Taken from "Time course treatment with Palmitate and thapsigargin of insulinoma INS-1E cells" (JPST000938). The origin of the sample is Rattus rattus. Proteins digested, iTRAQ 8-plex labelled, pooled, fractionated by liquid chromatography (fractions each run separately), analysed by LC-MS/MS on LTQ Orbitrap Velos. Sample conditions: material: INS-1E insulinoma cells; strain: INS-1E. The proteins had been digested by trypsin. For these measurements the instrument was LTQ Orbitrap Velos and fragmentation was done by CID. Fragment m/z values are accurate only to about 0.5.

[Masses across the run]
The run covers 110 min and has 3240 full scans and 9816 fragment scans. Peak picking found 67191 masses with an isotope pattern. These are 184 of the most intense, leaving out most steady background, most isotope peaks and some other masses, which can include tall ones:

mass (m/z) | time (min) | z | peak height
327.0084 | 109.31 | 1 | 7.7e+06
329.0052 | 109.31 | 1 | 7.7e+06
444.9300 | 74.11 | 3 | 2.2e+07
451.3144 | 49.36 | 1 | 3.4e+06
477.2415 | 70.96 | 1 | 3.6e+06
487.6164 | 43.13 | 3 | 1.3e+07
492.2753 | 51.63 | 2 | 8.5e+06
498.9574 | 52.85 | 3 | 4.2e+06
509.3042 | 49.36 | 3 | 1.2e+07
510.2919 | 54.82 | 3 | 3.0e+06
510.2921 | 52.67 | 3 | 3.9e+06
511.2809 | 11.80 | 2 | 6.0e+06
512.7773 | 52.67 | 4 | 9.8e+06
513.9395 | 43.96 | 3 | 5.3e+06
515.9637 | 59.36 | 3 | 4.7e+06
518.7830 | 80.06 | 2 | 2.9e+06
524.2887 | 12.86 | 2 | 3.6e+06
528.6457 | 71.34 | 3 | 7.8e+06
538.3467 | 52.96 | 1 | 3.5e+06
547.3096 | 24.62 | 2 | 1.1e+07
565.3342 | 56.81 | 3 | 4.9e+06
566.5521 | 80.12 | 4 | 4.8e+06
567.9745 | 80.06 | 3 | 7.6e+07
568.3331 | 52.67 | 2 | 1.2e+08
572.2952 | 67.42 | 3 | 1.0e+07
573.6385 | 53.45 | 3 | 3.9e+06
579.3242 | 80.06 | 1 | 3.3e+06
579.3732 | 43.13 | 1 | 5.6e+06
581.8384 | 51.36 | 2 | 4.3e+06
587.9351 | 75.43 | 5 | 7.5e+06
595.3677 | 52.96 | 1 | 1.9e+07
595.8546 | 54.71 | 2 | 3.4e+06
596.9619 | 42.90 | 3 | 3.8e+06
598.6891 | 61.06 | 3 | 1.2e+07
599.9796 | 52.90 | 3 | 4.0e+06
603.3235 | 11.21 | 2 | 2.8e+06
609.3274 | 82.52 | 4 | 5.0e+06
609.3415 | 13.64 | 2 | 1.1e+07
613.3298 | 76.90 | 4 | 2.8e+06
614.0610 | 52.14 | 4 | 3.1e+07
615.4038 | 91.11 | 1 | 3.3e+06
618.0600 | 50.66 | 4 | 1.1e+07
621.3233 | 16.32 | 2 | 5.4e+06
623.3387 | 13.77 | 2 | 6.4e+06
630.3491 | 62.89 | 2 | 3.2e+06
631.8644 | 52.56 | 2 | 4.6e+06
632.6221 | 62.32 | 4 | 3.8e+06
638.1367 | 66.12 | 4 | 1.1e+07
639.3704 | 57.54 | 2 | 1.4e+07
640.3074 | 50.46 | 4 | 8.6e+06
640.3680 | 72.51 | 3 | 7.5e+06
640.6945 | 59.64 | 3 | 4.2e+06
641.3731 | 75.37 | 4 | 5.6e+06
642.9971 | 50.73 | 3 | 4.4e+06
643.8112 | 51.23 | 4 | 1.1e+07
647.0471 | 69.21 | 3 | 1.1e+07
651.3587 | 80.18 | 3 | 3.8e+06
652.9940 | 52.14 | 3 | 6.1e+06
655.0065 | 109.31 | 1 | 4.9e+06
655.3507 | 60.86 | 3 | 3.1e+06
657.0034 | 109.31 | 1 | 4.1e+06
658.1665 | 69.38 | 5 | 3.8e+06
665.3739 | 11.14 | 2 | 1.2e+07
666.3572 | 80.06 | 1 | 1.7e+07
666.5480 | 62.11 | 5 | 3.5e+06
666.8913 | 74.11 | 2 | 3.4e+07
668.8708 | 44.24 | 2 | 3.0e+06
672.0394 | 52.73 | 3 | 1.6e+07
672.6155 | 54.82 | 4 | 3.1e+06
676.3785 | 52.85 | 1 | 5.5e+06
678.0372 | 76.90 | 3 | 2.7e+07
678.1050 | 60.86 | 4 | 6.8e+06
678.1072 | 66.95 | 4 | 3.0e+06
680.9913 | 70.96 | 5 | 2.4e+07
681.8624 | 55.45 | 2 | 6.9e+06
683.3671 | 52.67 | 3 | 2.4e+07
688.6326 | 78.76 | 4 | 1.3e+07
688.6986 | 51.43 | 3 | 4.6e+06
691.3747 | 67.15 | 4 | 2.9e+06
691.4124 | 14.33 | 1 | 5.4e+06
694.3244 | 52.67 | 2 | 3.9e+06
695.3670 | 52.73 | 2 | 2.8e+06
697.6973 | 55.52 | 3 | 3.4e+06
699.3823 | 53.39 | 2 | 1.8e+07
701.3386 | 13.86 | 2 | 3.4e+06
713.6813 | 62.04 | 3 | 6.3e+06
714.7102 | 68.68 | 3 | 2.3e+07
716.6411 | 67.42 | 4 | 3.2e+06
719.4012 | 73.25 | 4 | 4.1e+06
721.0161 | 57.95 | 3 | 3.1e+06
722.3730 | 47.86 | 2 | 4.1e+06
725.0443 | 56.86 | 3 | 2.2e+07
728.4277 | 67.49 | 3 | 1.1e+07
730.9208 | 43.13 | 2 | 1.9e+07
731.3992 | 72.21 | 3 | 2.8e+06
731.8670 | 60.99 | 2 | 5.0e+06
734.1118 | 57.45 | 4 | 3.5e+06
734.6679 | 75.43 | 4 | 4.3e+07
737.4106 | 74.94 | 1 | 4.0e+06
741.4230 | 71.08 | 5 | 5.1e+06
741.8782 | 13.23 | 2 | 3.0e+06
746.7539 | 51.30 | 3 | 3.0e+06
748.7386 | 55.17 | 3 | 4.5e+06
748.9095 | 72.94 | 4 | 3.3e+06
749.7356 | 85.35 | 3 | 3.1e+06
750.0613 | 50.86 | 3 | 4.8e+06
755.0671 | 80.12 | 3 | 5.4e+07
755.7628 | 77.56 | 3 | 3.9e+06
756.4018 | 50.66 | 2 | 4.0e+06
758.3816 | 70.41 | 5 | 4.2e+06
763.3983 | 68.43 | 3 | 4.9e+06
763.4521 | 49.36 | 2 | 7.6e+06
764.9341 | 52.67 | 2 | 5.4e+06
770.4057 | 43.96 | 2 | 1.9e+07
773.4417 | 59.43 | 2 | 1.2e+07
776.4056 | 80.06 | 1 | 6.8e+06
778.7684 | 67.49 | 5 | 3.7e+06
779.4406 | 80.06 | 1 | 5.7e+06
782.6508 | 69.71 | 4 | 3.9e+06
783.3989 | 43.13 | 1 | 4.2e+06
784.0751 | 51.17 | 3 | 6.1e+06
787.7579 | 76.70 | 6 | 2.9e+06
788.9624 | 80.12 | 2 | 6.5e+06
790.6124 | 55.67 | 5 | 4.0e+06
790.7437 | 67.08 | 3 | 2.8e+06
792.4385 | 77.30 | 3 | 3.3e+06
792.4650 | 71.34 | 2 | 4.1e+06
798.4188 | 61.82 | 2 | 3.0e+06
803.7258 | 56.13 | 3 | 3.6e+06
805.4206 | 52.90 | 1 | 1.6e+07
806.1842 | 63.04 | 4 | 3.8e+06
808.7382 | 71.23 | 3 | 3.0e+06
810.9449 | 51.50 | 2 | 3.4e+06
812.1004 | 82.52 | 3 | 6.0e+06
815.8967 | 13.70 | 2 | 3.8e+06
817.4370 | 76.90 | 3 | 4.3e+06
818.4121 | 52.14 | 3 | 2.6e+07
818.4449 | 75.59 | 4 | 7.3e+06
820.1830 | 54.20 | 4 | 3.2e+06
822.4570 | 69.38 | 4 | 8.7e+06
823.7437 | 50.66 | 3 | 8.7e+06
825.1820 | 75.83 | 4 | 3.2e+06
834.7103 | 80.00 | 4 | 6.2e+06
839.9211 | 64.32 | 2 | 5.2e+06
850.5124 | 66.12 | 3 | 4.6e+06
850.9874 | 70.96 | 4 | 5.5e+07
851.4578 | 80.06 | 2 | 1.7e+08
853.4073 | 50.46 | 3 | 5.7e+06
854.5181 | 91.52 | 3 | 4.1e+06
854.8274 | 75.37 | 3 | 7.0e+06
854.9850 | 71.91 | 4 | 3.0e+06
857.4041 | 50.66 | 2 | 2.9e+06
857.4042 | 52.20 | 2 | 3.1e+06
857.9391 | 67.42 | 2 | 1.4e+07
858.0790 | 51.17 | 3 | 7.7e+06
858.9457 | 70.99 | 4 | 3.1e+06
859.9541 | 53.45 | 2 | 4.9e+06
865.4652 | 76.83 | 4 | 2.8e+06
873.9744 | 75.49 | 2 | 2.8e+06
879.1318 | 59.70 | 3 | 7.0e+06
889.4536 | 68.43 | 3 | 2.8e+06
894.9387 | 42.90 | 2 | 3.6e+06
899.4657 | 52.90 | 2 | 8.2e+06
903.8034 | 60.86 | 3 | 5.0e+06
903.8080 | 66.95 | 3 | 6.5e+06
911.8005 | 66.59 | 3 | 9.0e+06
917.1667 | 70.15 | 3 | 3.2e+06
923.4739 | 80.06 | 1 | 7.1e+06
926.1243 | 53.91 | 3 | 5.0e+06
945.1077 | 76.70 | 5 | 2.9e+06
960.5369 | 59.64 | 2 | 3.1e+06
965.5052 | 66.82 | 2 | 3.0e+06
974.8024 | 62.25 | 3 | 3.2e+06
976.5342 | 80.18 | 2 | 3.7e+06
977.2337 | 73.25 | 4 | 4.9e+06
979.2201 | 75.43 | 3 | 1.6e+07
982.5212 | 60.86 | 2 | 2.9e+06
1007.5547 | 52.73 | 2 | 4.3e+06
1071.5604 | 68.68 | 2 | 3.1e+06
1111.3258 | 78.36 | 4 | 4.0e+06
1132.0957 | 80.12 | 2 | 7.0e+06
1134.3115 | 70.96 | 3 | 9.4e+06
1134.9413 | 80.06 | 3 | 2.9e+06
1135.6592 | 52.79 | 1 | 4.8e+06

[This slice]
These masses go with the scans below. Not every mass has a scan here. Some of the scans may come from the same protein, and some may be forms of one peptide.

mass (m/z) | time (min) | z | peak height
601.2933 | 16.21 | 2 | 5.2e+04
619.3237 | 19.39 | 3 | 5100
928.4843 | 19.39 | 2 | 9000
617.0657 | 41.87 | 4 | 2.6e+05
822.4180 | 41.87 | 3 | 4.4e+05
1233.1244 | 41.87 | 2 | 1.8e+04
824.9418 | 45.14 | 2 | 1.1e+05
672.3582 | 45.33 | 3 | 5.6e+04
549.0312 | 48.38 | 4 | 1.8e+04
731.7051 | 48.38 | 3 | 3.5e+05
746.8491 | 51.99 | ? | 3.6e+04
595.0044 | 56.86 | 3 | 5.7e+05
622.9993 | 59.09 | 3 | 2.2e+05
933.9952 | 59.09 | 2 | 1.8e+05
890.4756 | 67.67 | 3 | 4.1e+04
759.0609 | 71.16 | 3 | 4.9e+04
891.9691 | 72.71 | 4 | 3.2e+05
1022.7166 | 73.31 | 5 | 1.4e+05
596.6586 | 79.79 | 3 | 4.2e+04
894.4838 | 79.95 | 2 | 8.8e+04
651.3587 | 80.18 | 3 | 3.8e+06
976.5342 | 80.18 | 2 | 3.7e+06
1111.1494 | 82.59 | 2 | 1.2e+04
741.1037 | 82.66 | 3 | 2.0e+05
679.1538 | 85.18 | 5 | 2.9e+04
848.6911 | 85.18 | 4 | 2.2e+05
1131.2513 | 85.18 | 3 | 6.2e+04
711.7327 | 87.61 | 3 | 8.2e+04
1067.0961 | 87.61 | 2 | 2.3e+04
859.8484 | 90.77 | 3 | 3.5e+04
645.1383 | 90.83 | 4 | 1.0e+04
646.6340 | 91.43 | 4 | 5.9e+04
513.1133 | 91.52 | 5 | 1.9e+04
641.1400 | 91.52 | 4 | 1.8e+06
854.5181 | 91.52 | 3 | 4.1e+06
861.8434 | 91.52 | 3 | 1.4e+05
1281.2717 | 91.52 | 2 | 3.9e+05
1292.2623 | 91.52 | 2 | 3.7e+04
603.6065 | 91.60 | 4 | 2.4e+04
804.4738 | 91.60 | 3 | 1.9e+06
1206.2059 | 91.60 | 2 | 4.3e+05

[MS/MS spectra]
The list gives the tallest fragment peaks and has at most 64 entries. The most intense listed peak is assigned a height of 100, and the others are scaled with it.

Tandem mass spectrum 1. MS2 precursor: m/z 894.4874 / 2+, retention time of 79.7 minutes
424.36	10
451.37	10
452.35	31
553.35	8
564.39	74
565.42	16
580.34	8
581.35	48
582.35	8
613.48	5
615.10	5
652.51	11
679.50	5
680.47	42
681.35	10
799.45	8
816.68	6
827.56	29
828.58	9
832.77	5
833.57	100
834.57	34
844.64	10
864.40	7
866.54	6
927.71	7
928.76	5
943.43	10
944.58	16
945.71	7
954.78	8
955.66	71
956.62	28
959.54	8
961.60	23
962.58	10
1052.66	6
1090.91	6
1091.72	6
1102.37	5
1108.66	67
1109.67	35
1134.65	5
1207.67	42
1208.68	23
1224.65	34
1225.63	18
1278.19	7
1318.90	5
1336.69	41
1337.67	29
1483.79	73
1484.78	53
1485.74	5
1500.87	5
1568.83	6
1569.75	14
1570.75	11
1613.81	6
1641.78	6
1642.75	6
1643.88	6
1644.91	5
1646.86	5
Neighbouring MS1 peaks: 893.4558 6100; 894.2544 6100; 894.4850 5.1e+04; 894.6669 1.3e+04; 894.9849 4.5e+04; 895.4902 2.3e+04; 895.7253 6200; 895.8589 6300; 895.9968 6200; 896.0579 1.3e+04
Putative peptide: (+304.21)-FEVFQPGDYIIR
Assignment confidence: 98%
Peak assignments: 424.36 [a1], 452.35 [b1], 553.35 [a2], 564.39 [y4], 565.42 [y4 iso1], 581.35 [b2], 582.35 [b2 iso1], 652.51 [a3], 679.50 [y5], 680.47 [b3], 681.35 [b3 iso1], 799.45 [a4], 827.56 [b4], 828.58 [b4 iso1], 833.57 [y7], 834.57 [y7 iso1], 927.71 [a5], 944.58 [y8-NH3], 945.71 [y8-NH3 iso1], 955.66 [b5], 956.62 [b5 iso1], 961.60 [y8], 962.58 [y8 iso1], 1052.66 [b6], 1108.66 [y9], 1207.67 [y10], 1208.68 [y10 iso1], 1224.65 [b8], 1225.63 [b8 iso1], 1336.69 [y11], 1337.67 [y11 iso1], 1483.79 [b10-NH3], 1484.78 [b10-NH3 iso1], 1500.87 [b10], 1613.81 [b11]

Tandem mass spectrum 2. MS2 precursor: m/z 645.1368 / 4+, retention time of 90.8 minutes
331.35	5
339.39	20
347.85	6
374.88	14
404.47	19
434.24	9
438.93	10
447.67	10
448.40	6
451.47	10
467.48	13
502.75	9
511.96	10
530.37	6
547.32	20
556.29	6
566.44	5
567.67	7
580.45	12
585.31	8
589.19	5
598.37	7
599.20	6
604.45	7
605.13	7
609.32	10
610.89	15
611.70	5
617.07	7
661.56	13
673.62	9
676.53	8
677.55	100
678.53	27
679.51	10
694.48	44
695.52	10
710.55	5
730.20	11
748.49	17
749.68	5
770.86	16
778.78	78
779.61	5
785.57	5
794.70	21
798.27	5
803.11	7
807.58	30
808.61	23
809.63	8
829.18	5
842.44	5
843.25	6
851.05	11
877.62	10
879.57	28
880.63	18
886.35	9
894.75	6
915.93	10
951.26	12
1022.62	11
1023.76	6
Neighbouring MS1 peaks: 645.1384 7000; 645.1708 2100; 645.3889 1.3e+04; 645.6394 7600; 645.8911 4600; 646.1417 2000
Putative peptide: (+304.21)-EIFLSQPILLELEAP(+15.99)LK(+304.21)
Assignment confidence: 70%
Also possible: other (30%)
Peak assignments: 339.39 [y3++], 374.88 [y4++], 434.24 [b1], 451.47 [y1], 547.32 [b2], 673.62 [y9++ or b9++], 676.53 [b3-H2O], 677.55 [y3], 678.53 [y3 iso1], 694.48 [b3], 695.52 [b3 iso1], 730.20 [y10++ or b10++], 748.49 [y4], 749.68 [y4 iso1], 778.78 [y11++], 785.57 [b11-H2O++], 794.70 [b11++], 807.58 [b4], 851.05 [b12++], 877.62 [y5], 886.35 [y13++], 915.93 [b13++], 951.26 [b14++], 1022.62 [b6], 1023.76 [b6 iso1]

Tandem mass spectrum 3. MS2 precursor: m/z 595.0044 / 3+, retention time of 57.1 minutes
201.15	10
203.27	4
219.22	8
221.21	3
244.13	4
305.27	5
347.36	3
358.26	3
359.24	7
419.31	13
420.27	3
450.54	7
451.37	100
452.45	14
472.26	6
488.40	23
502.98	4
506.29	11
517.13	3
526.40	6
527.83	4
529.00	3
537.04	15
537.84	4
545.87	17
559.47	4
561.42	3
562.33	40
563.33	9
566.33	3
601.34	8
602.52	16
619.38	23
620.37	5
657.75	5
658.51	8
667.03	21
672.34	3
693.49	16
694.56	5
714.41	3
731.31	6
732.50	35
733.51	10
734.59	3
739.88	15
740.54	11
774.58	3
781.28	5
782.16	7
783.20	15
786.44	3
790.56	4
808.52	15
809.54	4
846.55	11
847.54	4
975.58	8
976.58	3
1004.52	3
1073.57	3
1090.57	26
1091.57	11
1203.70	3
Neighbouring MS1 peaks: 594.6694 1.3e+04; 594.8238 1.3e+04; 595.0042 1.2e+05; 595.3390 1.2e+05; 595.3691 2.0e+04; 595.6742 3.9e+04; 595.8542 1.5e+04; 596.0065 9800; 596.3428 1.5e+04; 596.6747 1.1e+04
Putative peptide: (+304.21)-NSLLNEDLEK(+304.21)
Assignment confidence: 99%
Peak assignments: 347.36 [y3++], 419.31 [b1], 420.27 [b1 iso1], 451.37 [y1], 452.45 [y1 iso1], 488.40 [b6++ or b2-H2O], 506.29 [b2], 526.40 [y6++], 537.04 [b7-H2O++], 545.87 [b7++], 562.33 [y2-H2O], 601.34 [b3-H2O], 602.52 [b8++], 619.38 [b3], 620.37 [b3 iso1], 667.03 [b9++], 693.49 [y3], 694.56 [y3 iso1], 714.41 [b4-H2O], 732.50 [b4], 733.51 [b4 iso1], 790.56 [y4-H2O], 808.52 [y4], 809.54 [y4 iso1], 846.55 [b5], 847.54 [b5 iso1], 975.58 [b6], 976.58 [b6 iso1], 1073.57 [b7-NH3], 1090.57 [b7], 1091.57 [b7 iso1], 1203.70 [b8]

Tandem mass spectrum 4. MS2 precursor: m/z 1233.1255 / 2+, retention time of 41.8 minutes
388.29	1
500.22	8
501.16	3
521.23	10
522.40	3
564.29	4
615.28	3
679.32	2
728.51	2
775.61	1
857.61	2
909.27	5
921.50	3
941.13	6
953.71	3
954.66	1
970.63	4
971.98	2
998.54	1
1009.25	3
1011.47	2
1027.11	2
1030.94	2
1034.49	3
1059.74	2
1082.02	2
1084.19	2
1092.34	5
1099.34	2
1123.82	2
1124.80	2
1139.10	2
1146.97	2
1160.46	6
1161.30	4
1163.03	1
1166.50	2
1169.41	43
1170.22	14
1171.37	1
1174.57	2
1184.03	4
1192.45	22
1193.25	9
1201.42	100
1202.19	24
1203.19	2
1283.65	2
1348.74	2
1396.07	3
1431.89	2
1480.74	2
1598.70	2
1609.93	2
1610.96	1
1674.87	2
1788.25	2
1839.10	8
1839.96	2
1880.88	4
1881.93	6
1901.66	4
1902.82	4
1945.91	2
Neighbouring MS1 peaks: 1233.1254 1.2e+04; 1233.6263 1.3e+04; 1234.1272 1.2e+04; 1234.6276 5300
Putative peptide: (+304.21)-TDK(+304.21)TM(+15.99)TELEIDM(+15.99)NQR
Assignment confidence: 99%
Peak assignments: 521.23 [b2], 522.40 [b2 iso1], 564.29 [y4], 679.32 [y5], 921.50 [y7], 953.71 [b3], 954.66 [b3 iso1], 1034.49 [y8], 1201.42 [b5]

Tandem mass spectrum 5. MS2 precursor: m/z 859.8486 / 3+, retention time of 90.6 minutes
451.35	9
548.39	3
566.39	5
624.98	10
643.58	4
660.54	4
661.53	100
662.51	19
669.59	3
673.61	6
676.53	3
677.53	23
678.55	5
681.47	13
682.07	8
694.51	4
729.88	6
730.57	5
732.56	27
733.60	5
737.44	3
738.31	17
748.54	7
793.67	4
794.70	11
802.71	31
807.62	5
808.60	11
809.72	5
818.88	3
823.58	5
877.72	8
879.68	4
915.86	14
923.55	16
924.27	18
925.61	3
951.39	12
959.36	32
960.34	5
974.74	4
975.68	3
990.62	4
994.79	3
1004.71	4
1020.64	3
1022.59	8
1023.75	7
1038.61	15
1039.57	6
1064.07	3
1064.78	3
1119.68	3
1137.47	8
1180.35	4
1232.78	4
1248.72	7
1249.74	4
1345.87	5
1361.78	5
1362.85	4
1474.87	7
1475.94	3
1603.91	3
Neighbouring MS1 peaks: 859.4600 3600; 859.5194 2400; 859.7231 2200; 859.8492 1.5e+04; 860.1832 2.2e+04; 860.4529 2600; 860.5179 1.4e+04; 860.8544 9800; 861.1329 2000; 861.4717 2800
Putative peptide: not identified

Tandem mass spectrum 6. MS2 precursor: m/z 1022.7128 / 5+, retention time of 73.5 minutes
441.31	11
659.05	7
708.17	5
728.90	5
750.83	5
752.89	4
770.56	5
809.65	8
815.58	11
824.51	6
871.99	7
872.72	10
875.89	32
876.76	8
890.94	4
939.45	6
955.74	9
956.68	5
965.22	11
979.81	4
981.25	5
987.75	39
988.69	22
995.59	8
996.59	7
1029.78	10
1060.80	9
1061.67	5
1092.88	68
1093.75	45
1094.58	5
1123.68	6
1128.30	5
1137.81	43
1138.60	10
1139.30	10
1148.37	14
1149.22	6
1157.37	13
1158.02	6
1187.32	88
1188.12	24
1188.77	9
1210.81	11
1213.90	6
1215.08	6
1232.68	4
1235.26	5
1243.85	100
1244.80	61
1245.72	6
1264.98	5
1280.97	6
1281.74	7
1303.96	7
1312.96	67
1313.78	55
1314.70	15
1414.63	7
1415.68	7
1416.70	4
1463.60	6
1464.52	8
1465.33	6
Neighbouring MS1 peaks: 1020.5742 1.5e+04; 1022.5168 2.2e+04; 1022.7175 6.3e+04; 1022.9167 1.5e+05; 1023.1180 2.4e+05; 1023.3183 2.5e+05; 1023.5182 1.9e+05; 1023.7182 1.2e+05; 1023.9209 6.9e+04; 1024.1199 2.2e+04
Putative peptide: (+304.21)-SLFGDDEK(+304.21)ELGEESEVIPTLEPLPPHEVPGHQSVFM(+15.99)NEPR
Assignment confidence: 99%
Peak assignments: 815.58 [b9++], 824.51 [b5], 871.99 [b10++], 875.89 [y23+++], 939.45 [b6], 965.22 [b12++], 987.75 [y17++], 995.59 [y8], 1029.78 [b13++], 1092.88 [y19++], 1137.81 [b15++], 1148.37 [y20-H2O++ or y20-NH3++], 1157.37 [y20++], 1187.32 [b16++], 1213.90 [y21++], 1243.85 [b17++], 1312.96 [y23++], 1414.63 [y12], 1415.68 [y12 iso1]

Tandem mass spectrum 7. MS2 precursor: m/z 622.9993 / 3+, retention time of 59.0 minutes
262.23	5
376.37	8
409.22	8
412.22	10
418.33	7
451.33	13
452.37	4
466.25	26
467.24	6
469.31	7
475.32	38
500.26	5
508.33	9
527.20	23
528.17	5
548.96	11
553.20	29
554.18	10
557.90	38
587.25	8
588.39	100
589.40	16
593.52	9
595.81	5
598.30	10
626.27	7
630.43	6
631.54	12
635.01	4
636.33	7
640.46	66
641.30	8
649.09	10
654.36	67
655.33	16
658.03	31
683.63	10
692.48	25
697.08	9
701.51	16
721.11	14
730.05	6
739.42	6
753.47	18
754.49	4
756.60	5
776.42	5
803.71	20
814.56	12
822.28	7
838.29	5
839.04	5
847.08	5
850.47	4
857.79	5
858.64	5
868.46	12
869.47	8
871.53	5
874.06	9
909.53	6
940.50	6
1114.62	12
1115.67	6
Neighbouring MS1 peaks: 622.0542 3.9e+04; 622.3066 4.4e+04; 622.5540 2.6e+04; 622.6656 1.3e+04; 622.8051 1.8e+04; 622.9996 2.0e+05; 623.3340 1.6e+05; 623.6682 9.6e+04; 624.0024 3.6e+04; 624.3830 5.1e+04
Putative peptide: (+304.21)-AVLPEGQDVTSGFSR
Assignment confidence: 99%
Peak assignments: 262.23 [y2], 376.37 [b1], 409.22 [y3], 466.25 [y4], 467.24 [y4 iso1], 475.32 [b2], 500.26 [b7++], 527.20 [y10++], 548.96 [b8-H2O++], 553.20 [y5], 554.18 [y5 iso1], 557.90 [b8++], 588.39 [b3], 589.40 [b3 iso1], 598.30 [b9-H2O++], 631.54 [y12-H2O++], 636.33 [y6-H2O], 640.46 [y12++], 649.09 [b10-H2O++], 654.36 [y6], 655.33 [y6 iso1], 658.03 [b10++], 692.48 [b11-H2O++], 697.08 [y13++], 701.51 [b11++], 721.11 [b12-H2O++], 730.05 [b12++], 753.47 [y7], 754.49 [y7 iso1], 803.71 [b13++], 814.56 [b5], 847.08 [b14++], 868.46 [y8], 869.47 [y8 iso1], 871.53 [b6], 1114.62 [b8], 1115.67 [b8 iso1]

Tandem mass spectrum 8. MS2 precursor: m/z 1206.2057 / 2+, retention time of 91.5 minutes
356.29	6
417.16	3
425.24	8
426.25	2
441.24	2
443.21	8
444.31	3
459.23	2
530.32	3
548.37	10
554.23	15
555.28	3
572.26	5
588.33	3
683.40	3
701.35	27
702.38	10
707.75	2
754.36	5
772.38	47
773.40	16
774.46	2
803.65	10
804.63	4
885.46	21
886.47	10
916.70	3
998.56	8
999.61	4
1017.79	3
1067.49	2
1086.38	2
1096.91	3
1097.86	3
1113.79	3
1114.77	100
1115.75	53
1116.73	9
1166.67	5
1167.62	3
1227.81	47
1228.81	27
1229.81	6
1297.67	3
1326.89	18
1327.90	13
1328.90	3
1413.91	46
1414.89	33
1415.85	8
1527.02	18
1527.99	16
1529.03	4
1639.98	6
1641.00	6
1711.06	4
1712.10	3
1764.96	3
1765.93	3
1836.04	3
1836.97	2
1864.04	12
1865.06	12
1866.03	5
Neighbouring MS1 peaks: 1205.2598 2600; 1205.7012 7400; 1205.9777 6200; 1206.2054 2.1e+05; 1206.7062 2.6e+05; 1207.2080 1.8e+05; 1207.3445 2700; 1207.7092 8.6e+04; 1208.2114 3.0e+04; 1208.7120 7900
Putative peptide: (+42.01)-AELSEEALLSVLPTIRVPK(+304.21)
Assignment confidence: 99%
Peak assignments: 356.29 [b3], 425.24 [b4-H2O], 443.21 [b4], 444.31 [b4 iso1], 530.32 [y2-H2O], 548.37 [y2], 554.23 [b5-H2O], 572.26 [b5], 683.40 [b6-H2O], 701.35 [b6], 702.38 [b6 iso1], 754.36 [b7-H2O], 772.38 [b7], 773.40 [b7 iso1], 803.65 [y4], 804.63 [y4 iso1], 885.46 [b8], 886.47 [b8 iso1], 916.70 [y5], 998.56 [b9], 1017.79 [y6], 1067.49 [b10-H2O], 1097.86 [y7-NH3], 1114.77 [y7], 1115.75 [y7 iso1], 1166.67 [b11-H2O], 1227.81 [y8], 1228.81 [y8 iso1], 1297.67 [b12], 1326.89 [y9], 1327.90 [y9 iso1], 1413.91 [y10], 1414.89 [y10 iso1], 1527.02 [y11], 1527.99 [y11 iso1], 1639.98 [y12], 1641.00 [y12 iso1], 1711.06 [y13], 1712.10 [y13 iso1], 1764.96 [b16], 1765.93 [b16 iso1], 1836.04 [a17], 1864.04 [b17], 1865.06 [b17 iso1]

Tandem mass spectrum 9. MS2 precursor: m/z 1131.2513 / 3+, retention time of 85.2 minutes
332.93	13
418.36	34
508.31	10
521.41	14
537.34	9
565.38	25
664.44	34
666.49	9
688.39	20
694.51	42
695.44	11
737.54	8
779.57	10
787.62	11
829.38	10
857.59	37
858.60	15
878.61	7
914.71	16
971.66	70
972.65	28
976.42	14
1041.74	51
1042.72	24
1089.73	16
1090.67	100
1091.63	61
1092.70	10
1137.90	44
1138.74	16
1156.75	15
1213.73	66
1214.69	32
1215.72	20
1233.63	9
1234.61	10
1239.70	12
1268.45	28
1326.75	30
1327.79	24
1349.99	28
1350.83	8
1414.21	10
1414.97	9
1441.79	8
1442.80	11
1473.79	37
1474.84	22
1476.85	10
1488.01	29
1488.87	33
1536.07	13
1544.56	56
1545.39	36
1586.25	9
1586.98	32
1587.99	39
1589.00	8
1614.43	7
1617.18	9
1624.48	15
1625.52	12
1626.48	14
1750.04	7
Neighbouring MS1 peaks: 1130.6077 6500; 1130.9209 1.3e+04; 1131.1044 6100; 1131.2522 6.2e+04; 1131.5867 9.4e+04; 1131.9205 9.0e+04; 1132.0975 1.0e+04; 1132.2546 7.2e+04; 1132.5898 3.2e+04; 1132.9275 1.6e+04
Putative peptide: (+304.21)-LFEYGGFPPESNYLFLGDYVDRGK(+304.21)
Assignment confidence: 99%
Peak assignments: 332.93 [y3++], 418.36 [b1], 508.31 [y2], 521.41 [y6++], 537.34 [a2], 565.38 [b2], 664.44 [y3], 666.49 [a3], 694.51 [b3], 695.44 [b3 iso1], 737.54 [y10++], 779.57 [y4], 857.59 [b4], 858.60 [b4 iso1], 878.61 [y5], 914.71 [b5], 971.66 [b6], 972.65 [b6 iso1], 976.42 [y14++], 1041.74 [y6], 1042.72 [y6 iso1], 1137.90 [y17++], 1156.75 [y7], 1213.73 [y8], 1214.69 [y8 iso1], 1239.70 [y19++], 1268.45 [y20++], 1326.75 [y9], 1327.79 [y9 iso1], 1349.99 [y21++], 1414.21 [y22++], 1441.79 [b10], 1442.80 [b22++], 1473.79 [y10], 1474.84 [y10 iso1], 1488.01 [y23++], 1586.98 [y11], 1587.99 [y11 iso1], 1750.04 [y12]

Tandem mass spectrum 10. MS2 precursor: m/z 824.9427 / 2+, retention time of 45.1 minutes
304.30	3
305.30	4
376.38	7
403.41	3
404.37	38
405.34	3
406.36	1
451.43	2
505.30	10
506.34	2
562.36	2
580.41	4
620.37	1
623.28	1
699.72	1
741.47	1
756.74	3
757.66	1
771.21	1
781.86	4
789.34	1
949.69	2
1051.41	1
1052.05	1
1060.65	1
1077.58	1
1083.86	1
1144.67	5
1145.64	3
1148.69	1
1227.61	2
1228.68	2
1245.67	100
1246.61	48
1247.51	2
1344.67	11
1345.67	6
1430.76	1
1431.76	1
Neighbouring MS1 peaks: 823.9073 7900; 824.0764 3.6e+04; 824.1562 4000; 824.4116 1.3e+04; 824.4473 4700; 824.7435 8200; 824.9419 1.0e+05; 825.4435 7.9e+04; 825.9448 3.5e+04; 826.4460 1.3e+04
Putative peptide: (+304.21)-VPAQESLDVSGSR
Assignment confidence: 99%
Peak assignments: 376.38 [a1], 404.37 [b1], 405.34 [b1 iso1], 505.30 [y5], 506.34 [y5 iso1], 1144.67 [b8], 1145.64 [b8 iso1], 1227.61 [y12-H2O], 1228.68 [y12-NH3], 1245.67 [y12], 1246.61 [y12 iso1]

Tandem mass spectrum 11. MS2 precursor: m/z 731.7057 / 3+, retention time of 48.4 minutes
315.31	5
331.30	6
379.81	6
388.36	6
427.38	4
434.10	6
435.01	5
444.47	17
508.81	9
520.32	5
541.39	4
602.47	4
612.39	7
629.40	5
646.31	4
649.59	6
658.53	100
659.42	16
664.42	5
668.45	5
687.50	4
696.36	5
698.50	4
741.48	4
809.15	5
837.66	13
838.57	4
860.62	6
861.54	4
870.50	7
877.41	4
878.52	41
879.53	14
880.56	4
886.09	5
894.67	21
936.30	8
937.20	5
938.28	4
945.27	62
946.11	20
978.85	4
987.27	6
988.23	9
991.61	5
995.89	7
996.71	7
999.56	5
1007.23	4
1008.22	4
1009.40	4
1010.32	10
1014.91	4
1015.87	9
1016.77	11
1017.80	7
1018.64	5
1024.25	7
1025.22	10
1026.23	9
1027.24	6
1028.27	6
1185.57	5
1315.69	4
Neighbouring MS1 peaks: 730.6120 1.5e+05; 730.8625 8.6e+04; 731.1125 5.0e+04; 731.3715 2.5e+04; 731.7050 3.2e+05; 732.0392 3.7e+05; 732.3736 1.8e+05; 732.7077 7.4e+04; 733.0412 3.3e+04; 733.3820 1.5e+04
Putative peptide: (+304.21)-TNGSVDLGEEEEAARGVR
Assignment confidence: 99%
Peak assignments: 331.30 [y3], 444.47 [y8++], 508.81 [y9++], 520.32 [b2], 612.39 [y6-NH3], 629.40 [y6], 646.31 [b4-H2O], 658.53 [y12++], 664.42 [b4], 837.66 [y16++], 878.52 [b6], 879.53 [b6 iso1], 894.67 [y17++], 991.61 [b7], 1010.32 [b17++], 1016.77 [y9], 1017.80 [y9 iso1], 1315.69 [y12]

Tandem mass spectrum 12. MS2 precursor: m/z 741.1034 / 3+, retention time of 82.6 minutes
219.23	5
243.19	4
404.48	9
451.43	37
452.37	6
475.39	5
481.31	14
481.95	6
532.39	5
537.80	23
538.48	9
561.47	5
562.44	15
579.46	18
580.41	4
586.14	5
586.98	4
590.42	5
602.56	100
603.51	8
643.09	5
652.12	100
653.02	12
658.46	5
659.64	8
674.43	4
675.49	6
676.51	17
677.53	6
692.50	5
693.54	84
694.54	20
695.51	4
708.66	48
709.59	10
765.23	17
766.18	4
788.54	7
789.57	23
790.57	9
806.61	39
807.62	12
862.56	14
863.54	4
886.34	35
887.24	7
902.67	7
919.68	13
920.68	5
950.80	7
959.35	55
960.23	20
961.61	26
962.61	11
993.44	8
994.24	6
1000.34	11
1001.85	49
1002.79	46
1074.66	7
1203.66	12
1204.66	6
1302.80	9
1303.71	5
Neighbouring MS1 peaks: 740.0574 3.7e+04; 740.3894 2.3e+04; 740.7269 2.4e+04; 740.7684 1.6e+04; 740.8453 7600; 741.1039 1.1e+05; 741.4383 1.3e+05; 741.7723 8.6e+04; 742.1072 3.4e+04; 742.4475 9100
Putative peptide: (+304.21)-VADGSQVLEVLLNQK(+304.21)
Assignment confidence: 99%
Peak assignments: 451.43 [y1], 452.37 [y1 iso1], 475.39 [b2], 481.31 [b7++], 537.80 [b8++], 561.47 [y2-H2O], 562.44 [a3 or y2-NH3], 579.46 [y2], 580.41 [y2 iso1], 590.42 [b3], 602.56 [b9++], 643.09 [b10-H2O++], 652.12 [b10++], 675.49 [y3-H2O], 676.51 [y3-NH3], 677.53 [y3-NH3 iso1], 693.54 [y3], 694.54 [y3 iso1], 708.66 [b11++], 765.23 [b12++], 789.57 [y4-NH3], 790.57 [y4-NH3 iso1], 806.61 [y4], 807.62 [y4 iso1], 862.56 [b6], 863.54 [b6 iso1], 886.34 [b14++], 902.67 [y5-NH3], 919.68 [y5], 920.68 [y5 iso1], 961.61 [b7], 962.61 [b7 iso1], 1074.66 [b8], 1203.66 [b9], 1204.66 [b9 iso1], 1302.80 [b10], 1303.71 [b10 iso1]

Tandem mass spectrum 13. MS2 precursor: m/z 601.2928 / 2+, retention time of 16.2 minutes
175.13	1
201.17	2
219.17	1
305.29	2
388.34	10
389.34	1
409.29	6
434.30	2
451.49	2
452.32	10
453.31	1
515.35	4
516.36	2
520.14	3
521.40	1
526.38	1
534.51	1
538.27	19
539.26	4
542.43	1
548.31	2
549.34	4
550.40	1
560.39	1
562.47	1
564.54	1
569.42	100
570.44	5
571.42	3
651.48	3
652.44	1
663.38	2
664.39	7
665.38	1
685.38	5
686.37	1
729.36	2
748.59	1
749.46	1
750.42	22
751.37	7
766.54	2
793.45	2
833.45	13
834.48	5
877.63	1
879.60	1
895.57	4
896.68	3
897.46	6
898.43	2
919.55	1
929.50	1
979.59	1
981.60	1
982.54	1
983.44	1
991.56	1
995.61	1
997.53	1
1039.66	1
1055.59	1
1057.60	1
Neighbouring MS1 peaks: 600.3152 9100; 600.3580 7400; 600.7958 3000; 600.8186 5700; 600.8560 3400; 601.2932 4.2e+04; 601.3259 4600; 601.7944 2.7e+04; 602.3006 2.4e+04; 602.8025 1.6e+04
Putative peptide: (+304.21)-M(+15.99)PDESFR
Assignment confidence: 98%
Peak assignments: 409.29 [y3], 452.32 [b1], 453.31 [b1 iso1], 538.27 [y4], 539.26 [y4 iso1], 549.34 [b2], 550.40 [b2 iso1], 664.39 [b3], 665.38 [b3 iso1], 750.42 [y6], 751.37 [y6 iso1]

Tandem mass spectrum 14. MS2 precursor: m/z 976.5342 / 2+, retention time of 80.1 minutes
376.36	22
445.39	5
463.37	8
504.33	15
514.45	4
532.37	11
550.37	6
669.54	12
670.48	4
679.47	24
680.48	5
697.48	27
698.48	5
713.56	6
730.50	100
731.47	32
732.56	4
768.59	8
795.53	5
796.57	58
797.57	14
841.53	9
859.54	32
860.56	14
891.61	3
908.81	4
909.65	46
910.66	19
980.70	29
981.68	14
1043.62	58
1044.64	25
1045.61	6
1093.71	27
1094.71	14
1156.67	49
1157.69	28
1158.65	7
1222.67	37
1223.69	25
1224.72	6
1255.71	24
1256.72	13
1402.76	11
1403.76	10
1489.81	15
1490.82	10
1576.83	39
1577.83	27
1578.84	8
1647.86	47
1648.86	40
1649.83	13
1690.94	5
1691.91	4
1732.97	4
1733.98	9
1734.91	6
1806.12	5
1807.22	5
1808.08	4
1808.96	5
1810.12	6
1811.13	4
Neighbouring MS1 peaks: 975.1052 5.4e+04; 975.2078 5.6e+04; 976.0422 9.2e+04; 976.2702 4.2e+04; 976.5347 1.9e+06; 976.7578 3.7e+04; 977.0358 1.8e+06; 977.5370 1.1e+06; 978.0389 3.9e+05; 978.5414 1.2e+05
Putative peptide: (+304.21)-ASSFVLALEPELESR
Assignment confidence: 99%
Peak assignments: 376.36 [b1], 445.39 [b2-H2O], 463.37 [b2], 504.33 [y4], 532.37 [b3-H2O], 550.37 [b3], 669.54 [a4], 679.47 [b4-H2O], 697.48 [b4], 698.48 [b4 iso1], 713.56 [y6-NH3], 730.50 [y6], 731.47 [y6 iso1], 768.59 [a5], 796.57 [b5], 797.57 [b5 iso1], 841.53 [y7-H2O], 859.54 [y7], 860.56 [y7 iso1], 891.61 [b6-H2O], 909.65 [b6], 910.66 [b6 iso1], 980.70 [b7], 981.68 [b7 iso1], 1043.62 [y9], 1044.64 [y9 iso1], 1093.71 [b8], 1094.71 [b8 iso1], 1156.67 [y10], 1157.69 [y10 iso1], 1222.67 [b9], 1223.69 [b9 iso1], 1255.71 [y11], 1256.72 [y11 iso1], 1402.76 [y12], 1403.76 [y12 iso1], 1489.81 [y13], 1490.82 [y13 iso1], 1576.83 [y14], 1577.83 [y14 iso1], 1690.94 [b13], 1691.91 [b13 iso1]

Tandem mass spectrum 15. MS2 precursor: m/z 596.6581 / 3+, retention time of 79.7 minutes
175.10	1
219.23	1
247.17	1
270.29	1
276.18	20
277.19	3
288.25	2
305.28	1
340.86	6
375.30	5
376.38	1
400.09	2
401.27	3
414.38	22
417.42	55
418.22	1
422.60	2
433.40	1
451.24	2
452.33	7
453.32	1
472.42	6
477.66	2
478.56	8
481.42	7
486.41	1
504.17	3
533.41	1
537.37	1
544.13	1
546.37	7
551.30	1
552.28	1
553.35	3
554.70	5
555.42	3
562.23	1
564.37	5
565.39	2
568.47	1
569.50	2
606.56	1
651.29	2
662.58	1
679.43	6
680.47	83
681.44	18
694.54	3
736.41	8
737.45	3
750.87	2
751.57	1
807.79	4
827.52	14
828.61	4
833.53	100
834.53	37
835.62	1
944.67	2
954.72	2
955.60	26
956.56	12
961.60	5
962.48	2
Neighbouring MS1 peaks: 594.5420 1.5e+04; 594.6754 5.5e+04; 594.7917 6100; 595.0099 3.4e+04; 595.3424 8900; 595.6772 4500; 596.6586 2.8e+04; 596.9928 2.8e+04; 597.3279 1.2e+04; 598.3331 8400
Same neutral mass as scan 1, at another charge and at about the same time. Shared peaks include scan 1's b1, b3, b4, b5, y4, y5, y7 and y8.
Putative peptide: (+304.21)-FEVFQPGDYIIR
Assignment confidence: 99%
Peak assignments: 401.27 [y3], 414.38 [b4++], 417.42 [y7++], 452.33 [b1], 453.32 [b1 iso1], 472.42 [y8-H2O++], 481.42 [y8++], 553.35 [a2], 564.37 [y4], 565.39 [y4 iso1], 679.43 [y5], 680.47 [b3], 681.44 [b3 iso1], 694.54 [b9++], 736.41 [y6], 737.45 [y6 iso1], 827.52 [b4], 828.61 [b4 iso1], 833.53 [y7], 834.53 [y7 iso1], 955.60 [b5], 956.56 [b5 iso1], 961.60 [y8], 962.48 [y8 iso1]

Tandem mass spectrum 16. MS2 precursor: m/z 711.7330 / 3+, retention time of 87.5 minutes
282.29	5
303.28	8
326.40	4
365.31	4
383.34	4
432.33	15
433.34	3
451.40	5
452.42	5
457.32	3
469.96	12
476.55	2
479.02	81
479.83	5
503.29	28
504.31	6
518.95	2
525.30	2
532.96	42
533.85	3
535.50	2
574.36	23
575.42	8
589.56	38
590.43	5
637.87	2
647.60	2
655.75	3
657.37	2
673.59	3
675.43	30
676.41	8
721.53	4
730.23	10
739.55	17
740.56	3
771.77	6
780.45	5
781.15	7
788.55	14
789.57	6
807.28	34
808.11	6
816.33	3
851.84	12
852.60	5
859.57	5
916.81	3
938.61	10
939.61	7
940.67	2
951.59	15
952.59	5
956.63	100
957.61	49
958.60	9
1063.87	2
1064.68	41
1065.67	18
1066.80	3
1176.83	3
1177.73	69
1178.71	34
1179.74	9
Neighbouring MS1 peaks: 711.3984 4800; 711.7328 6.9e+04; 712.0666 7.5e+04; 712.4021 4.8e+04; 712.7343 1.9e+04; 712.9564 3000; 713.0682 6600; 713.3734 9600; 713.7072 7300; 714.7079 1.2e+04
Putative peptide: (+304.21)-FSSLPDLIPALTAAEQR
Assignment confidence: 99%
Peak assignments: 303.28 [y2], 432.33 [y3], 433.34 [y3 iso1], 452.42 [b1], 469.96 [y9-H2O++], 479.02 [y9++], 503.29 [y4], 504.31 [y4 iso1], 532.96 [b7++], 535.50 [y10++], 574.36 [y5], 575.42 [y5 iso1], 589.56 [b8++], 657.37 [y6-H2O], 673.59 [b10++], 675.43 [y6], 676.41 [y6 iso1], 730.23 [b11++], 739.55 [b4], 740.56 [b4 iso1], 788.55 [y7], 789.57 [y7 iso1], 807.28 [b13-H2O++], 851.84 [b14++], 859.57 [y8], 938.61 [y9-H2O], 951.59 [b6], 952.59 [b6 iso1], 956.63 [y9], 957.61 [y9 iso1], 1064.68 [b7], 1065.67 [b7 iso1], 1177.73 [b8], 1178.71 [b8 iso1]

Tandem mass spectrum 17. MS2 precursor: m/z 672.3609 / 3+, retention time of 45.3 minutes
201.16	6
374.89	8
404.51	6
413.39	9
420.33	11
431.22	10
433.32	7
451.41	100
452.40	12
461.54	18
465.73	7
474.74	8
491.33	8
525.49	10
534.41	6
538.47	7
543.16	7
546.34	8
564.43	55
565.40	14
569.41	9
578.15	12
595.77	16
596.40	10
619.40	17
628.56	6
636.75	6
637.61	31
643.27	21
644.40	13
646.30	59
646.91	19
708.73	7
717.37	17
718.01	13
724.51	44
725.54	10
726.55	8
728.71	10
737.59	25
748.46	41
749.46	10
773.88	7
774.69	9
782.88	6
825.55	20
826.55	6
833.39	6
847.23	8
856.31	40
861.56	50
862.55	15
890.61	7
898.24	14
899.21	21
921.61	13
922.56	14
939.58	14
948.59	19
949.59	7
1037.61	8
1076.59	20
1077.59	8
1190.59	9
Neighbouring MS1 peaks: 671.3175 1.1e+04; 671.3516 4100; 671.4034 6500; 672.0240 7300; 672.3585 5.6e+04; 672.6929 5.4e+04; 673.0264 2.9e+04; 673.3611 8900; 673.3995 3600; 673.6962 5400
Putative peptide: (+304.21)-DAQELSQNTC(+57.02)IK(+304.21)
Assignment confidence: 99%
Peak assignments: 374.89 [b4++], 413.39 [y4++], 420.33 [b1], 433.32 [y1-H2O], 451.41 [y1], 452.40 [y1 iso1], 465.73 [b6-H2O++], 474.74 [b6++], 491.33 [b2], 525.49 [y6-H2O++], 534.41 [y6++], 564.43 [y2], 565.40 [y2 iso1], 578.15 [y7++], 595.77 [b8++], 619.40 [b3], 637.61 [b9-H2O++], 646.30 [b9++], 717.37 [b10-H2O++], 724.51 [y3], 725.54 [y3 iso1], 748.46 [b4], 749.46 [b4 iso1], 773.88 [b11-H2O++], 782.88 [b11++], 825.55 [y4], 826.55 [y4 iso1], 861.56 [b5], 862.55 [b5 iso1], 921.61 [y5-H2O], 922.56 [y5-NH3], 939.58 [y5], 948.59 [b6], 949.59 [b6 iso1], 1076.59 [b7], 1077.59 [b7 iso1], 1190.59 [b8]

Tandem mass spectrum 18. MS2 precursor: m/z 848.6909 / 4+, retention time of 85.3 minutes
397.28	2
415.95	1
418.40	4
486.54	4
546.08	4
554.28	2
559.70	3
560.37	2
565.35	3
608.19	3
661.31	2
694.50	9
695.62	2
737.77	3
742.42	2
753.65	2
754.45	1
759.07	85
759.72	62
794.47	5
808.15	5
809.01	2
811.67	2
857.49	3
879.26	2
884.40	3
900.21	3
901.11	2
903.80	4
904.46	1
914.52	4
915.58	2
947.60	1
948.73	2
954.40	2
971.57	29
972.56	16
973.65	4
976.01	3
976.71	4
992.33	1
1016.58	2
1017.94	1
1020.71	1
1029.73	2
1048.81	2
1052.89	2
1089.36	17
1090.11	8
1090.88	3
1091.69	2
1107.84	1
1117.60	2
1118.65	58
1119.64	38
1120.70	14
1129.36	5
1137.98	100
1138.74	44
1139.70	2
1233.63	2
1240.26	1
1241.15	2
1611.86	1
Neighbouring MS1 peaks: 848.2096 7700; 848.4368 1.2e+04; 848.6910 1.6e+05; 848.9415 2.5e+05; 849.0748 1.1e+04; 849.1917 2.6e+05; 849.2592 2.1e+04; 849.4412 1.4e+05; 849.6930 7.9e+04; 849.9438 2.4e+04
Same neutral mass as scan 9, in a different charge state and at about the same time. The peaks in common include that scan's b1, b2, b3, b4, b5, b6, y14++ and y17++.
Putative peptide: (+304.21)-LFEYGGFPPESNYLFLGDYVDRGK(+304.21)
Assignment confidence: 90%
Peak assignments: 418.40 [b1], 565.35 [b2], 694.50 [b3], 695.62 [b3 iso1], 759.07 [y17+++], 857.49 [b4], 900.21 [y21+++], 914.52 [b5], 915.58 [b5 iso1], 971.57 [b6], 972.56 [b6 iso1], 976.01 [y14++], 1089.36 [y16++], 1090.11 [b16++], 1118.65 [b7 or b17++], 1137.98 [y17++]

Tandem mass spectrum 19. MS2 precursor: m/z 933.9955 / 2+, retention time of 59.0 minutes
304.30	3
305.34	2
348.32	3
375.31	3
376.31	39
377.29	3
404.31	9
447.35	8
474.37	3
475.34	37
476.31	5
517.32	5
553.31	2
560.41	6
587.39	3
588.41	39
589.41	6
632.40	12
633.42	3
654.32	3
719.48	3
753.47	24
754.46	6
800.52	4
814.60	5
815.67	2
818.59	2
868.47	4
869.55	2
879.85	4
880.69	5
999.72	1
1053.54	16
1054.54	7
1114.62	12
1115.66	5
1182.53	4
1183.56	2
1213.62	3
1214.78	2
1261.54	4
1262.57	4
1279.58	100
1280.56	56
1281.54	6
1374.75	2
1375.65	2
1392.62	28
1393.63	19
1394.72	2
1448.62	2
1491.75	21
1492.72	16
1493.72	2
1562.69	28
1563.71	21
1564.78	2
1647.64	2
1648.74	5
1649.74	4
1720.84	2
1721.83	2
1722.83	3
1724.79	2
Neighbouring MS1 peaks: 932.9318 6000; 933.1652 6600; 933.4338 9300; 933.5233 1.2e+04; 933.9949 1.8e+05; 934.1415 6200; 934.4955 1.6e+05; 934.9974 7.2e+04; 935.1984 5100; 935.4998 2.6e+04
The same neutral mass as scan 7, in a different charge state and at about the same time. The peaks in common include scan 7's b2, b3, b5, b8, y5, y6, y7 and y8.
Putative peptide: (+304.21)-AVLPEGQDVTSGFSR
Assignment confidence: 99%
Peak assignments: 348.32 [a1], 376.31 [b1], 447.35 [a2], 475.34 [b2], 476.31 [b2 iso1], 553.31 [y5], 560.41 [a3], 588.41 [b3], 589.41 [b3 iso1], 654.32 [y6], 753.47 [y7], 754.46 [y7 iso1], 814.60 [b5], 815.67 [b5 iso1], 868.47 [y8], 869.55 [y8 iso1], 999.72 [b7], 1053.54 [y10], 1054.54 [y10 iso1], 1114.62 [b8], 1115.66 [b8 iso1], 1182.53 [y11], 1183.56 [y11 iso1], 1213.62 [b9], 1214.78 [b9 iso1], 1261.54 [y12-H2O], 1262.57 [y12-NH3], 1279.58 [y12], 1280.56 [y12 iso1], 1374.75 [y13-H2O], 1392.62 [y13], 1393.63 [y13 iso1], 1491.75 [y14], 1492.72 [y14 iso1]

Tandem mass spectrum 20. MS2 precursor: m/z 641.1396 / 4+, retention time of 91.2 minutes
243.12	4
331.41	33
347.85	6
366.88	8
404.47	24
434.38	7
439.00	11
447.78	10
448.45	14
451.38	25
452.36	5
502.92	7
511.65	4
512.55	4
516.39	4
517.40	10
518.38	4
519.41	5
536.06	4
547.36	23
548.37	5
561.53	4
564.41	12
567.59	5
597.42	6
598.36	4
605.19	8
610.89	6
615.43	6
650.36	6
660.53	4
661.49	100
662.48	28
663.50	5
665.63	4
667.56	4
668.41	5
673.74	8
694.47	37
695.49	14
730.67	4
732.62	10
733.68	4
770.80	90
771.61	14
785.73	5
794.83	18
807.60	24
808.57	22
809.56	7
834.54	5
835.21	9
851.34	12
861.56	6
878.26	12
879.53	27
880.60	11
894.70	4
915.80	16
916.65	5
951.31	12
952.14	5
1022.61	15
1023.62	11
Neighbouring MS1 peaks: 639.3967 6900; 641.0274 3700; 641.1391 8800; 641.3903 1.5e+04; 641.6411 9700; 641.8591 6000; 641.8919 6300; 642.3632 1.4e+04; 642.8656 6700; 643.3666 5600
Putative peptide: (+304.21)-EIFLSQPILLELEAPLK(+304.21)
Assignment confidence: 99%
Peak assignments: 331.41 [y3++], 366.88 [y4++], 404.47 [b4++], 447.78 [b5++], 451.38 [y1], 452.36 [y1 iso1], 519.41 [a2], 547.36 [b2], 548.37 [b2 iso1], 564.41 [y2], 661.49 [y3], 662.48 [y3 iso1], 665.63 [y9++], 673.74 [b9++], 694.47 [b3], 695.49 [b3 iso1], 732.62 [y4], 733.68 [y4 iso1], 770.80 [y11++], 794.83 [b11++], 807.60 [b4], 834.54 [y12++], 851.34 [b12++], 861.56 [y5], 878.26 [y13++], 894.70 [b5], 915.80 [b13++], 951.31 [b14++], 1022.61 [b6], 1023.62 [b6 iso1]

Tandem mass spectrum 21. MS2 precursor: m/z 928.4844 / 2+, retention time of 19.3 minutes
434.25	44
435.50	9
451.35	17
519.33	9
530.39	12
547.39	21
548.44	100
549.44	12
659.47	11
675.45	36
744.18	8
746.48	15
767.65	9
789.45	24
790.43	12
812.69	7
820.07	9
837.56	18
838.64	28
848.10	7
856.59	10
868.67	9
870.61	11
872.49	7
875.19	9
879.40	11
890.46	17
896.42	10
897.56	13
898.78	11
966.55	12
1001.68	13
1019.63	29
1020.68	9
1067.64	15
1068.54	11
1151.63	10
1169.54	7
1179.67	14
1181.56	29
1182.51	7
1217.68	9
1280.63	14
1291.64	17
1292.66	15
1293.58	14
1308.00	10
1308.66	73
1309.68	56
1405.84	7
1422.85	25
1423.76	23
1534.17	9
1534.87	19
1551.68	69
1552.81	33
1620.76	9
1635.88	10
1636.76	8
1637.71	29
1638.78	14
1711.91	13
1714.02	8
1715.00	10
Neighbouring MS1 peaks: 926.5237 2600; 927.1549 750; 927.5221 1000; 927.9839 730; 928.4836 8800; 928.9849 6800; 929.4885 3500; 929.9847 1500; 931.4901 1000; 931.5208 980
Putative peptide: (+304.21)-EIQNTEC(+57.02)EPK(+304.21)
Assignment confidence: 99%
Peak assignments: 434.25 [b1], 451.35 [y1], 519.33 [a2], 530.39 [y2-H2O], 547.39 [b2], 548.44 [y2], 549.44 [y2 iso1], 659.47 [y3-H2O], 675.45 [b3], 789.45 [b4], 790.43 [b4 iso1], 837.56 [y4], 872.49 [b5-H2O], 890.46 [b5], 966.55 [y5], 1019.63 [b6], 1020.68 [b6 iso1], 1067.64 [y6], 1068.54 [y6 iso1], 1151.63 [a7], 1179.67 [b7], 1181.56 [y7], 1182.51 [y7 iso1], 1280.63 [a8], 1291.64 [b8-NH3 or y8-H2O], 1308.66 [b8], 1309.68 [y8], 1422.85 [y9], 1423.76 [y9 iso1]

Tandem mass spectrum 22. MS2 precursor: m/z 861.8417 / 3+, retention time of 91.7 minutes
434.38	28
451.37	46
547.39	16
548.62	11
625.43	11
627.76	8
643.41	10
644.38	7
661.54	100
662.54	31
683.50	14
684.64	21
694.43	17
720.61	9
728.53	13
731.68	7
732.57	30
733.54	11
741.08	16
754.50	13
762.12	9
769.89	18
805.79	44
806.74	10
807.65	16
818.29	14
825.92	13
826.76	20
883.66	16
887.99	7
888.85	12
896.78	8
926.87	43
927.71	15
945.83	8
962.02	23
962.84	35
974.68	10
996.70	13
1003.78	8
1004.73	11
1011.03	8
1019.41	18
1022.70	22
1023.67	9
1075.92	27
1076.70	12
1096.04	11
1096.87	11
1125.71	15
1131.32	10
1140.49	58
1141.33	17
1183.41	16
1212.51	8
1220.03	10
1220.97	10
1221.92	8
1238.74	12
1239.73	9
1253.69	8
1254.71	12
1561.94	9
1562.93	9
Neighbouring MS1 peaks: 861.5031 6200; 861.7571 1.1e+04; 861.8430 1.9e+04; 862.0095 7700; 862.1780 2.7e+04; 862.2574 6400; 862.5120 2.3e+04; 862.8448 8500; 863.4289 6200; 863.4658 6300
Compared with scan 20, the neutral mass is about 21.97 Da heavier. Shared peaks include scan 20's b2, b3, b4, b6, y1, y3 and y4. Shifted by that mass, divided by the ion's charge: that scan's b13++ to 926.87, b14++ to 962.02, y5 to 883.66.
Putative peptide: (+304.21)-EIFLSQPILLELEAPLK(+304.21), carrying a sodium ion in place of a proton (+21.982 Da) at an undetermined site
Assignment confidence: 90%
Peak assignments: 434.38 [b1], 451.37 [y1], 547.39 [b2], 661.54 [y3], 662.54 [y3 iso1], 694.43 [b3], 732.57 [y4], 733.54 [y4 iso1], 807.65 [b4], 883.66 [y5], 926.87 [b13++], 945.83 [y14++], 962.02 [b14++], 996.70 [y6], 1004.73 [b6-H2O], 1019.41 [y15++], 1022.70 [b6], 1023.67 [b6 iso1], 1075.92 [y16++], 1125.71 [y7], 1238.74 [y8], 1239.73 [y8 iso1], 1561.94 [y11], 1562.93 [y11 iso1]

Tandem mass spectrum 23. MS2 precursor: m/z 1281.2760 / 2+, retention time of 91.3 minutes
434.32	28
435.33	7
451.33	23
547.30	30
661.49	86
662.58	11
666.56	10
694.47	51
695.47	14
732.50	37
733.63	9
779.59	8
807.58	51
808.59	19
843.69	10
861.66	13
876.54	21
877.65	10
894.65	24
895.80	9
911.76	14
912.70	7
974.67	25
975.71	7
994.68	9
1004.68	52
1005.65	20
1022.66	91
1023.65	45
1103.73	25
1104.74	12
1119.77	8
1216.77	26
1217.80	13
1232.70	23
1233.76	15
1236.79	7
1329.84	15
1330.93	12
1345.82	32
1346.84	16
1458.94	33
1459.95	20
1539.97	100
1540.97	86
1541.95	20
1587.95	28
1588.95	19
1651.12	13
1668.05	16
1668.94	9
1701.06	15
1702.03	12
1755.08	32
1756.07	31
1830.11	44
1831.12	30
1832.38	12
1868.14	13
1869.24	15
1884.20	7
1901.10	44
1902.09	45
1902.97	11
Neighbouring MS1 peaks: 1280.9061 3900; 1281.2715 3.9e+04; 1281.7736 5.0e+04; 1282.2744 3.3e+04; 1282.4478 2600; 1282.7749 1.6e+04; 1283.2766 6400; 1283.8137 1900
Same neutral mass as scan 20, at another charge and at about the same time. Recurring here: scan 20's b3, b4, b5, b6, y1, y3, y4 and y5.
Putative peptide: (+304.21)-EIFLSQPILLELEAPLK(+304.21)
Assignment confidence: 99%
Peak assignments: 434.32 [b1], 435.33 [b1 iso1], 451.33 [y1], 547.30 [b2], 661.49 [y3], 662.58 [y3 iso1], 666.56 [a3], 694.47 [b3], 695.47 [b3 iso1], 732.50 [y4], 733.63 [y4 iso1], 779.59 [a4], 807.58 [b4], 808.59 [b4 iso1], 861.66 [y5], 876.54 [b5-H2O], 877.65 [b5-H2O iso1], 894.65 [b5], 895.80 [b5 iso1], 974.67 [y6], 975.71 [y6 iso1], 994.68 [a6], 1004.68 [b6-H2O], 1022.66 [b6], 1023.65 [b6 iso1], 1103.73 [y7], 1104.74 [y7 iso1], 1119.77 [b7], 1216.77 [y8], 1217.80 [y8 iso1], 1232.70 [b8], 1233.76 [b8 iso1], 1329.84 [y9], 1330.93 [y9 iso1], 1345.82 [b9], 1346.84 [b9 iso1], 1458.94 [b10], 1459.95 [b10 iso1], 1539.97 [y11], 1540.97 [y11 iso1], 1587.95 [b11], 1588.95 [b11 iso1], 1651.12 [y12-NH3], 1668.05 [y12], 1668.94 [y12 iso1], 1701.06 [b12], 1702.03 [b12 iso1], 1755.08 [y13], 1756.07 [y13 iso1], 1830.11 [b13], 1831.12 [b13 iso1], 1868.14 [y14], 1869.24 [y14 iso1], 1884.20 [b14-NH3], 1901.10 [b14], 1902.09 [b14 iso1]

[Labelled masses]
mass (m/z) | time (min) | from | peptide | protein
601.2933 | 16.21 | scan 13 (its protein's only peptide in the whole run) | (+304.21)-M(+15.99)PDESFR | Atp2b2 (rests on one peptide)
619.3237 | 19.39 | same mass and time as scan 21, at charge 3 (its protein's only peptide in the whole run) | (+304.21)-EIQNTEC(+57.02)EPK(+304.21) | Shprh (rests on one peptide)
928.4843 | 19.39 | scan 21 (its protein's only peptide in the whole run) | (+304.21)-EIQNTEC(+57.02)EPK(+304.21) | Shprh (rests on one peptide)
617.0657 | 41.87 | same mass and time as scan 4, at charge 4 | (+304.21)-TDK(+304.21)TM(+15.99)TELEIDM(+15.99)NQR | Usp5
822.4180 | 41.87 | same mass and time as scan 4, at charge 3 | (+304.21)-TDK(+304.21)TM(+15.99)TELEIDM(+15.99)NQR | Usp5
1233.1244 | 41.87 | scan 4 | (+304.21)-TDK(+304.21)TM(+15.99)TELEIDM(+15.99)NQR | Usp5
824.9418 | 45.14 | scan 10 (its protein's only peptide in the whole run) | (+304.21)-VPAQESLDVSGSR | Cdkn1b (rests on one peptide)
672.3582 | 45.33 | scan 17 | (+304.21)-DAQELSQNTC(+57.02)IK(+304.21) | Ddx21
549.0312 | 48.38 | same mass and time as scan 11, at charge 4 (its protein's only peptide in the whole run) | (+304.21)-TNGSVDLGEEEEAARGVR | Mpp1 (rests on one peptide)
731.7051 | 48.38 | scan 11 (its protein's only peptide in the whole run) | (+304.21)-TNGSVDLGEEEEAARGVR | Mpp1 (rests on one peptide)
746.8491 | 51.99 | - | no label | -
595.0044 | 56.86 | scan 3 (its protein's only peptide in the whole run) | (+304.21)-NSLLNEDLEK(+304.21) | Pacsin1 (rests on one peptide)
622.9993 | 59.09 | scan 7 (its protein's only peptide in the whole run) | (+304.21)-AVLPEGQDVTSGFSR | Trmt5 (rests on one peptide)
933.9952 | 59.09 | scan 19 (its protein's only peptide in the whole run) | (+304.21)-AVLPEGQDVTSGFSR | Trmt5 (rests on one peptide)
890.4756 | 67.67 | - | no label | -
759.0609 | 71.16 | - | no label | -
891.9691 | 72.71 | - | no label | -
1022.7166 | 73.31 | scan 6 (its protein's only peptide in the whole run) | (+304.21)-SLFGDDEK(+304.21)ELGEESEVIPTLEPLPPHEVPGHQSVFM(+15.99)NEPR | Cpsf2 (rests on one peptide)
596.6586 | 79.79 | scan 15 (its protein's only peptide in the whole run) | (+304.21)-FEVFQPGDYIIR | Hcn1 (or a close relative) (rests on one peptide)
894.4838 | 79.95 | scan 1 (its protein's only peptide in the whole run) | (+304.21)-FEVFQPGDYIIR | Hcn1 (or a close relative) (rests on one peptide)
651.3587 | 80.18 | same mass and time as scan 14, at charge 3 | (+304.21)-ASSFVLALEPELESR | Rpn1
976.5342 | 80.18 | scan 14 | (+304.21)-ASSFVLALEPELESR | Rpn1
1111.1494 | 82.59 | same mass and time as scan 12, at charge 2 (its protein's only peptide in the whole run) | (+304.21)-VADGSQVLEVLLNQK(+304.21) | Susd2 (rests on one peptide)
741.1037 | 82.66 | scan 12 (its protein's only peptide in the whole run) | (+304.21)-VADGSQVLEVLLNQK(+304.21) | Susd2 (rests on one peptide)
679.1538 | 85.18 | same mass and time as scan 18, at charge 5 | (+304.21)-LFEYGGFPPESNYLFLGDYVDRGK(+304.21) | Ppp1ca (or a close relative)
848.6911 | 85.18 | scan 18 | (+304.21)-LFEYGGFPPESNYLFLGDYVDRGK(+304.21) | Ppp1ca (or a close relative)
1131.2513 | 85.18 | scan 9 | (+304.21)-LFEYGGFPPESNYLFLGDYVDRGK(+304.21) | Ppp1ca (or a close relative)
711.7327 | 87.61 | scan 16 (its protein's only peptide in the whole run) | (+304.21)-FSSLPDLIPALTAAEQR | Ppp4r4 (rests on one peptide)
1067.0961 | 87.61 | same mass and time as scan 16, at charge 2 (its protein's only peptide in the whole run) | (+304.21)-FSSLPDLIPALTAAEQR | Ppp4r4 (rests on one peptide)
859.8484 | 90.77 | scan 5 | no label | -
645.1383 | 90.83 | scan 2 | (+304.21)-EIFLSQPILLELEAP(+15.99)LK(+304.21) (uncertain) | Ppp1ca (or a close relative), if the peptide is right
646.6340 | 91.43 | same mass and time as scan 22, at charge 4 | (+304.21)-EIFLSQPILLELEAPLK(+304.21) with a sodium ion in place of a proton (+21.982 Da) (unlocalised) | Ppp1ca (or a close relative)
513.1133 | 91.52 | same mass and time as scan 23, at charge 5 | (+304.21)-EIFLSQPILLELEAPLK(+304.21) | Ppp1ca (or a close relative)
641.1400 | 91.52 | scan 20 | (+304.21)-EIFLSQPILLELEAPLK(+304.21) | Ppp1ca (or a close relative)
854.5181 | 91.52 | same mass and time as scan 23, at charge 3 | (+304.21)-EIFLSQPILLELEAPLK(+304.21) | Ppp1ca (or a close relative)
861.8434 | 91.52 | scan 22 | (+304.21)-EIFLSQPILLELEAPLK(+304.21) with a sodium ion in place of a proton (+21.982 Da); the site is not settled | Ppp1ca (or a close relative)
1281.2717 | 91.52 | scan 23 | (+304.21)-EIFLSQPILLELEAPLK(+304.21) | Ppp1ca (or a close relative)
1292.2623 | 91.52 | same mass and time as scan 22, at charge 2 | (+304.21)-EIFLSQPILLELEAPLK(+304.21) plus a sodium ion in place of a proton (+21.982 Da), site not determined | Ppp1ca (or a close relative)
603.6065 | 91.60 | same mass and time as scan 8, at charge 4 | (+42.01)-AELSEEALLSVLPTIRVPK(+304.21) | Usp5
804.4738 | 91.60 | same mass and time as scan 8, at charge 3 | (+42.01)-AELSEEALLSVLPTIRVPK(+304.21) | Usp5
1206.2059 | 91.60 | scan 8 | (+42.01)-AELSEEALLSVLPTIRVPK(+304.21) | Usp5

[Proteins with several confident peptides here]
- Scans 4 and 8: 2 peptides of Ubiquitin carboxyl-terminal hydrolase (Usp5, A6ILL7, Rattus norvegicus). These scans cover residues 2-20 and 289-303 of its 858 residues.
- Scans 9, 18, 20, 22 and 23: 2 peptides of Serine/threonine-protein phosphatase PP1-alpha catalytic subunit (Ppp1ca, P62138, Rattus norvegicus). These scans cover residues 44-60 and 75-98 of its 330 residues. Each could also come from a close relative. Scan 2 may belong here too.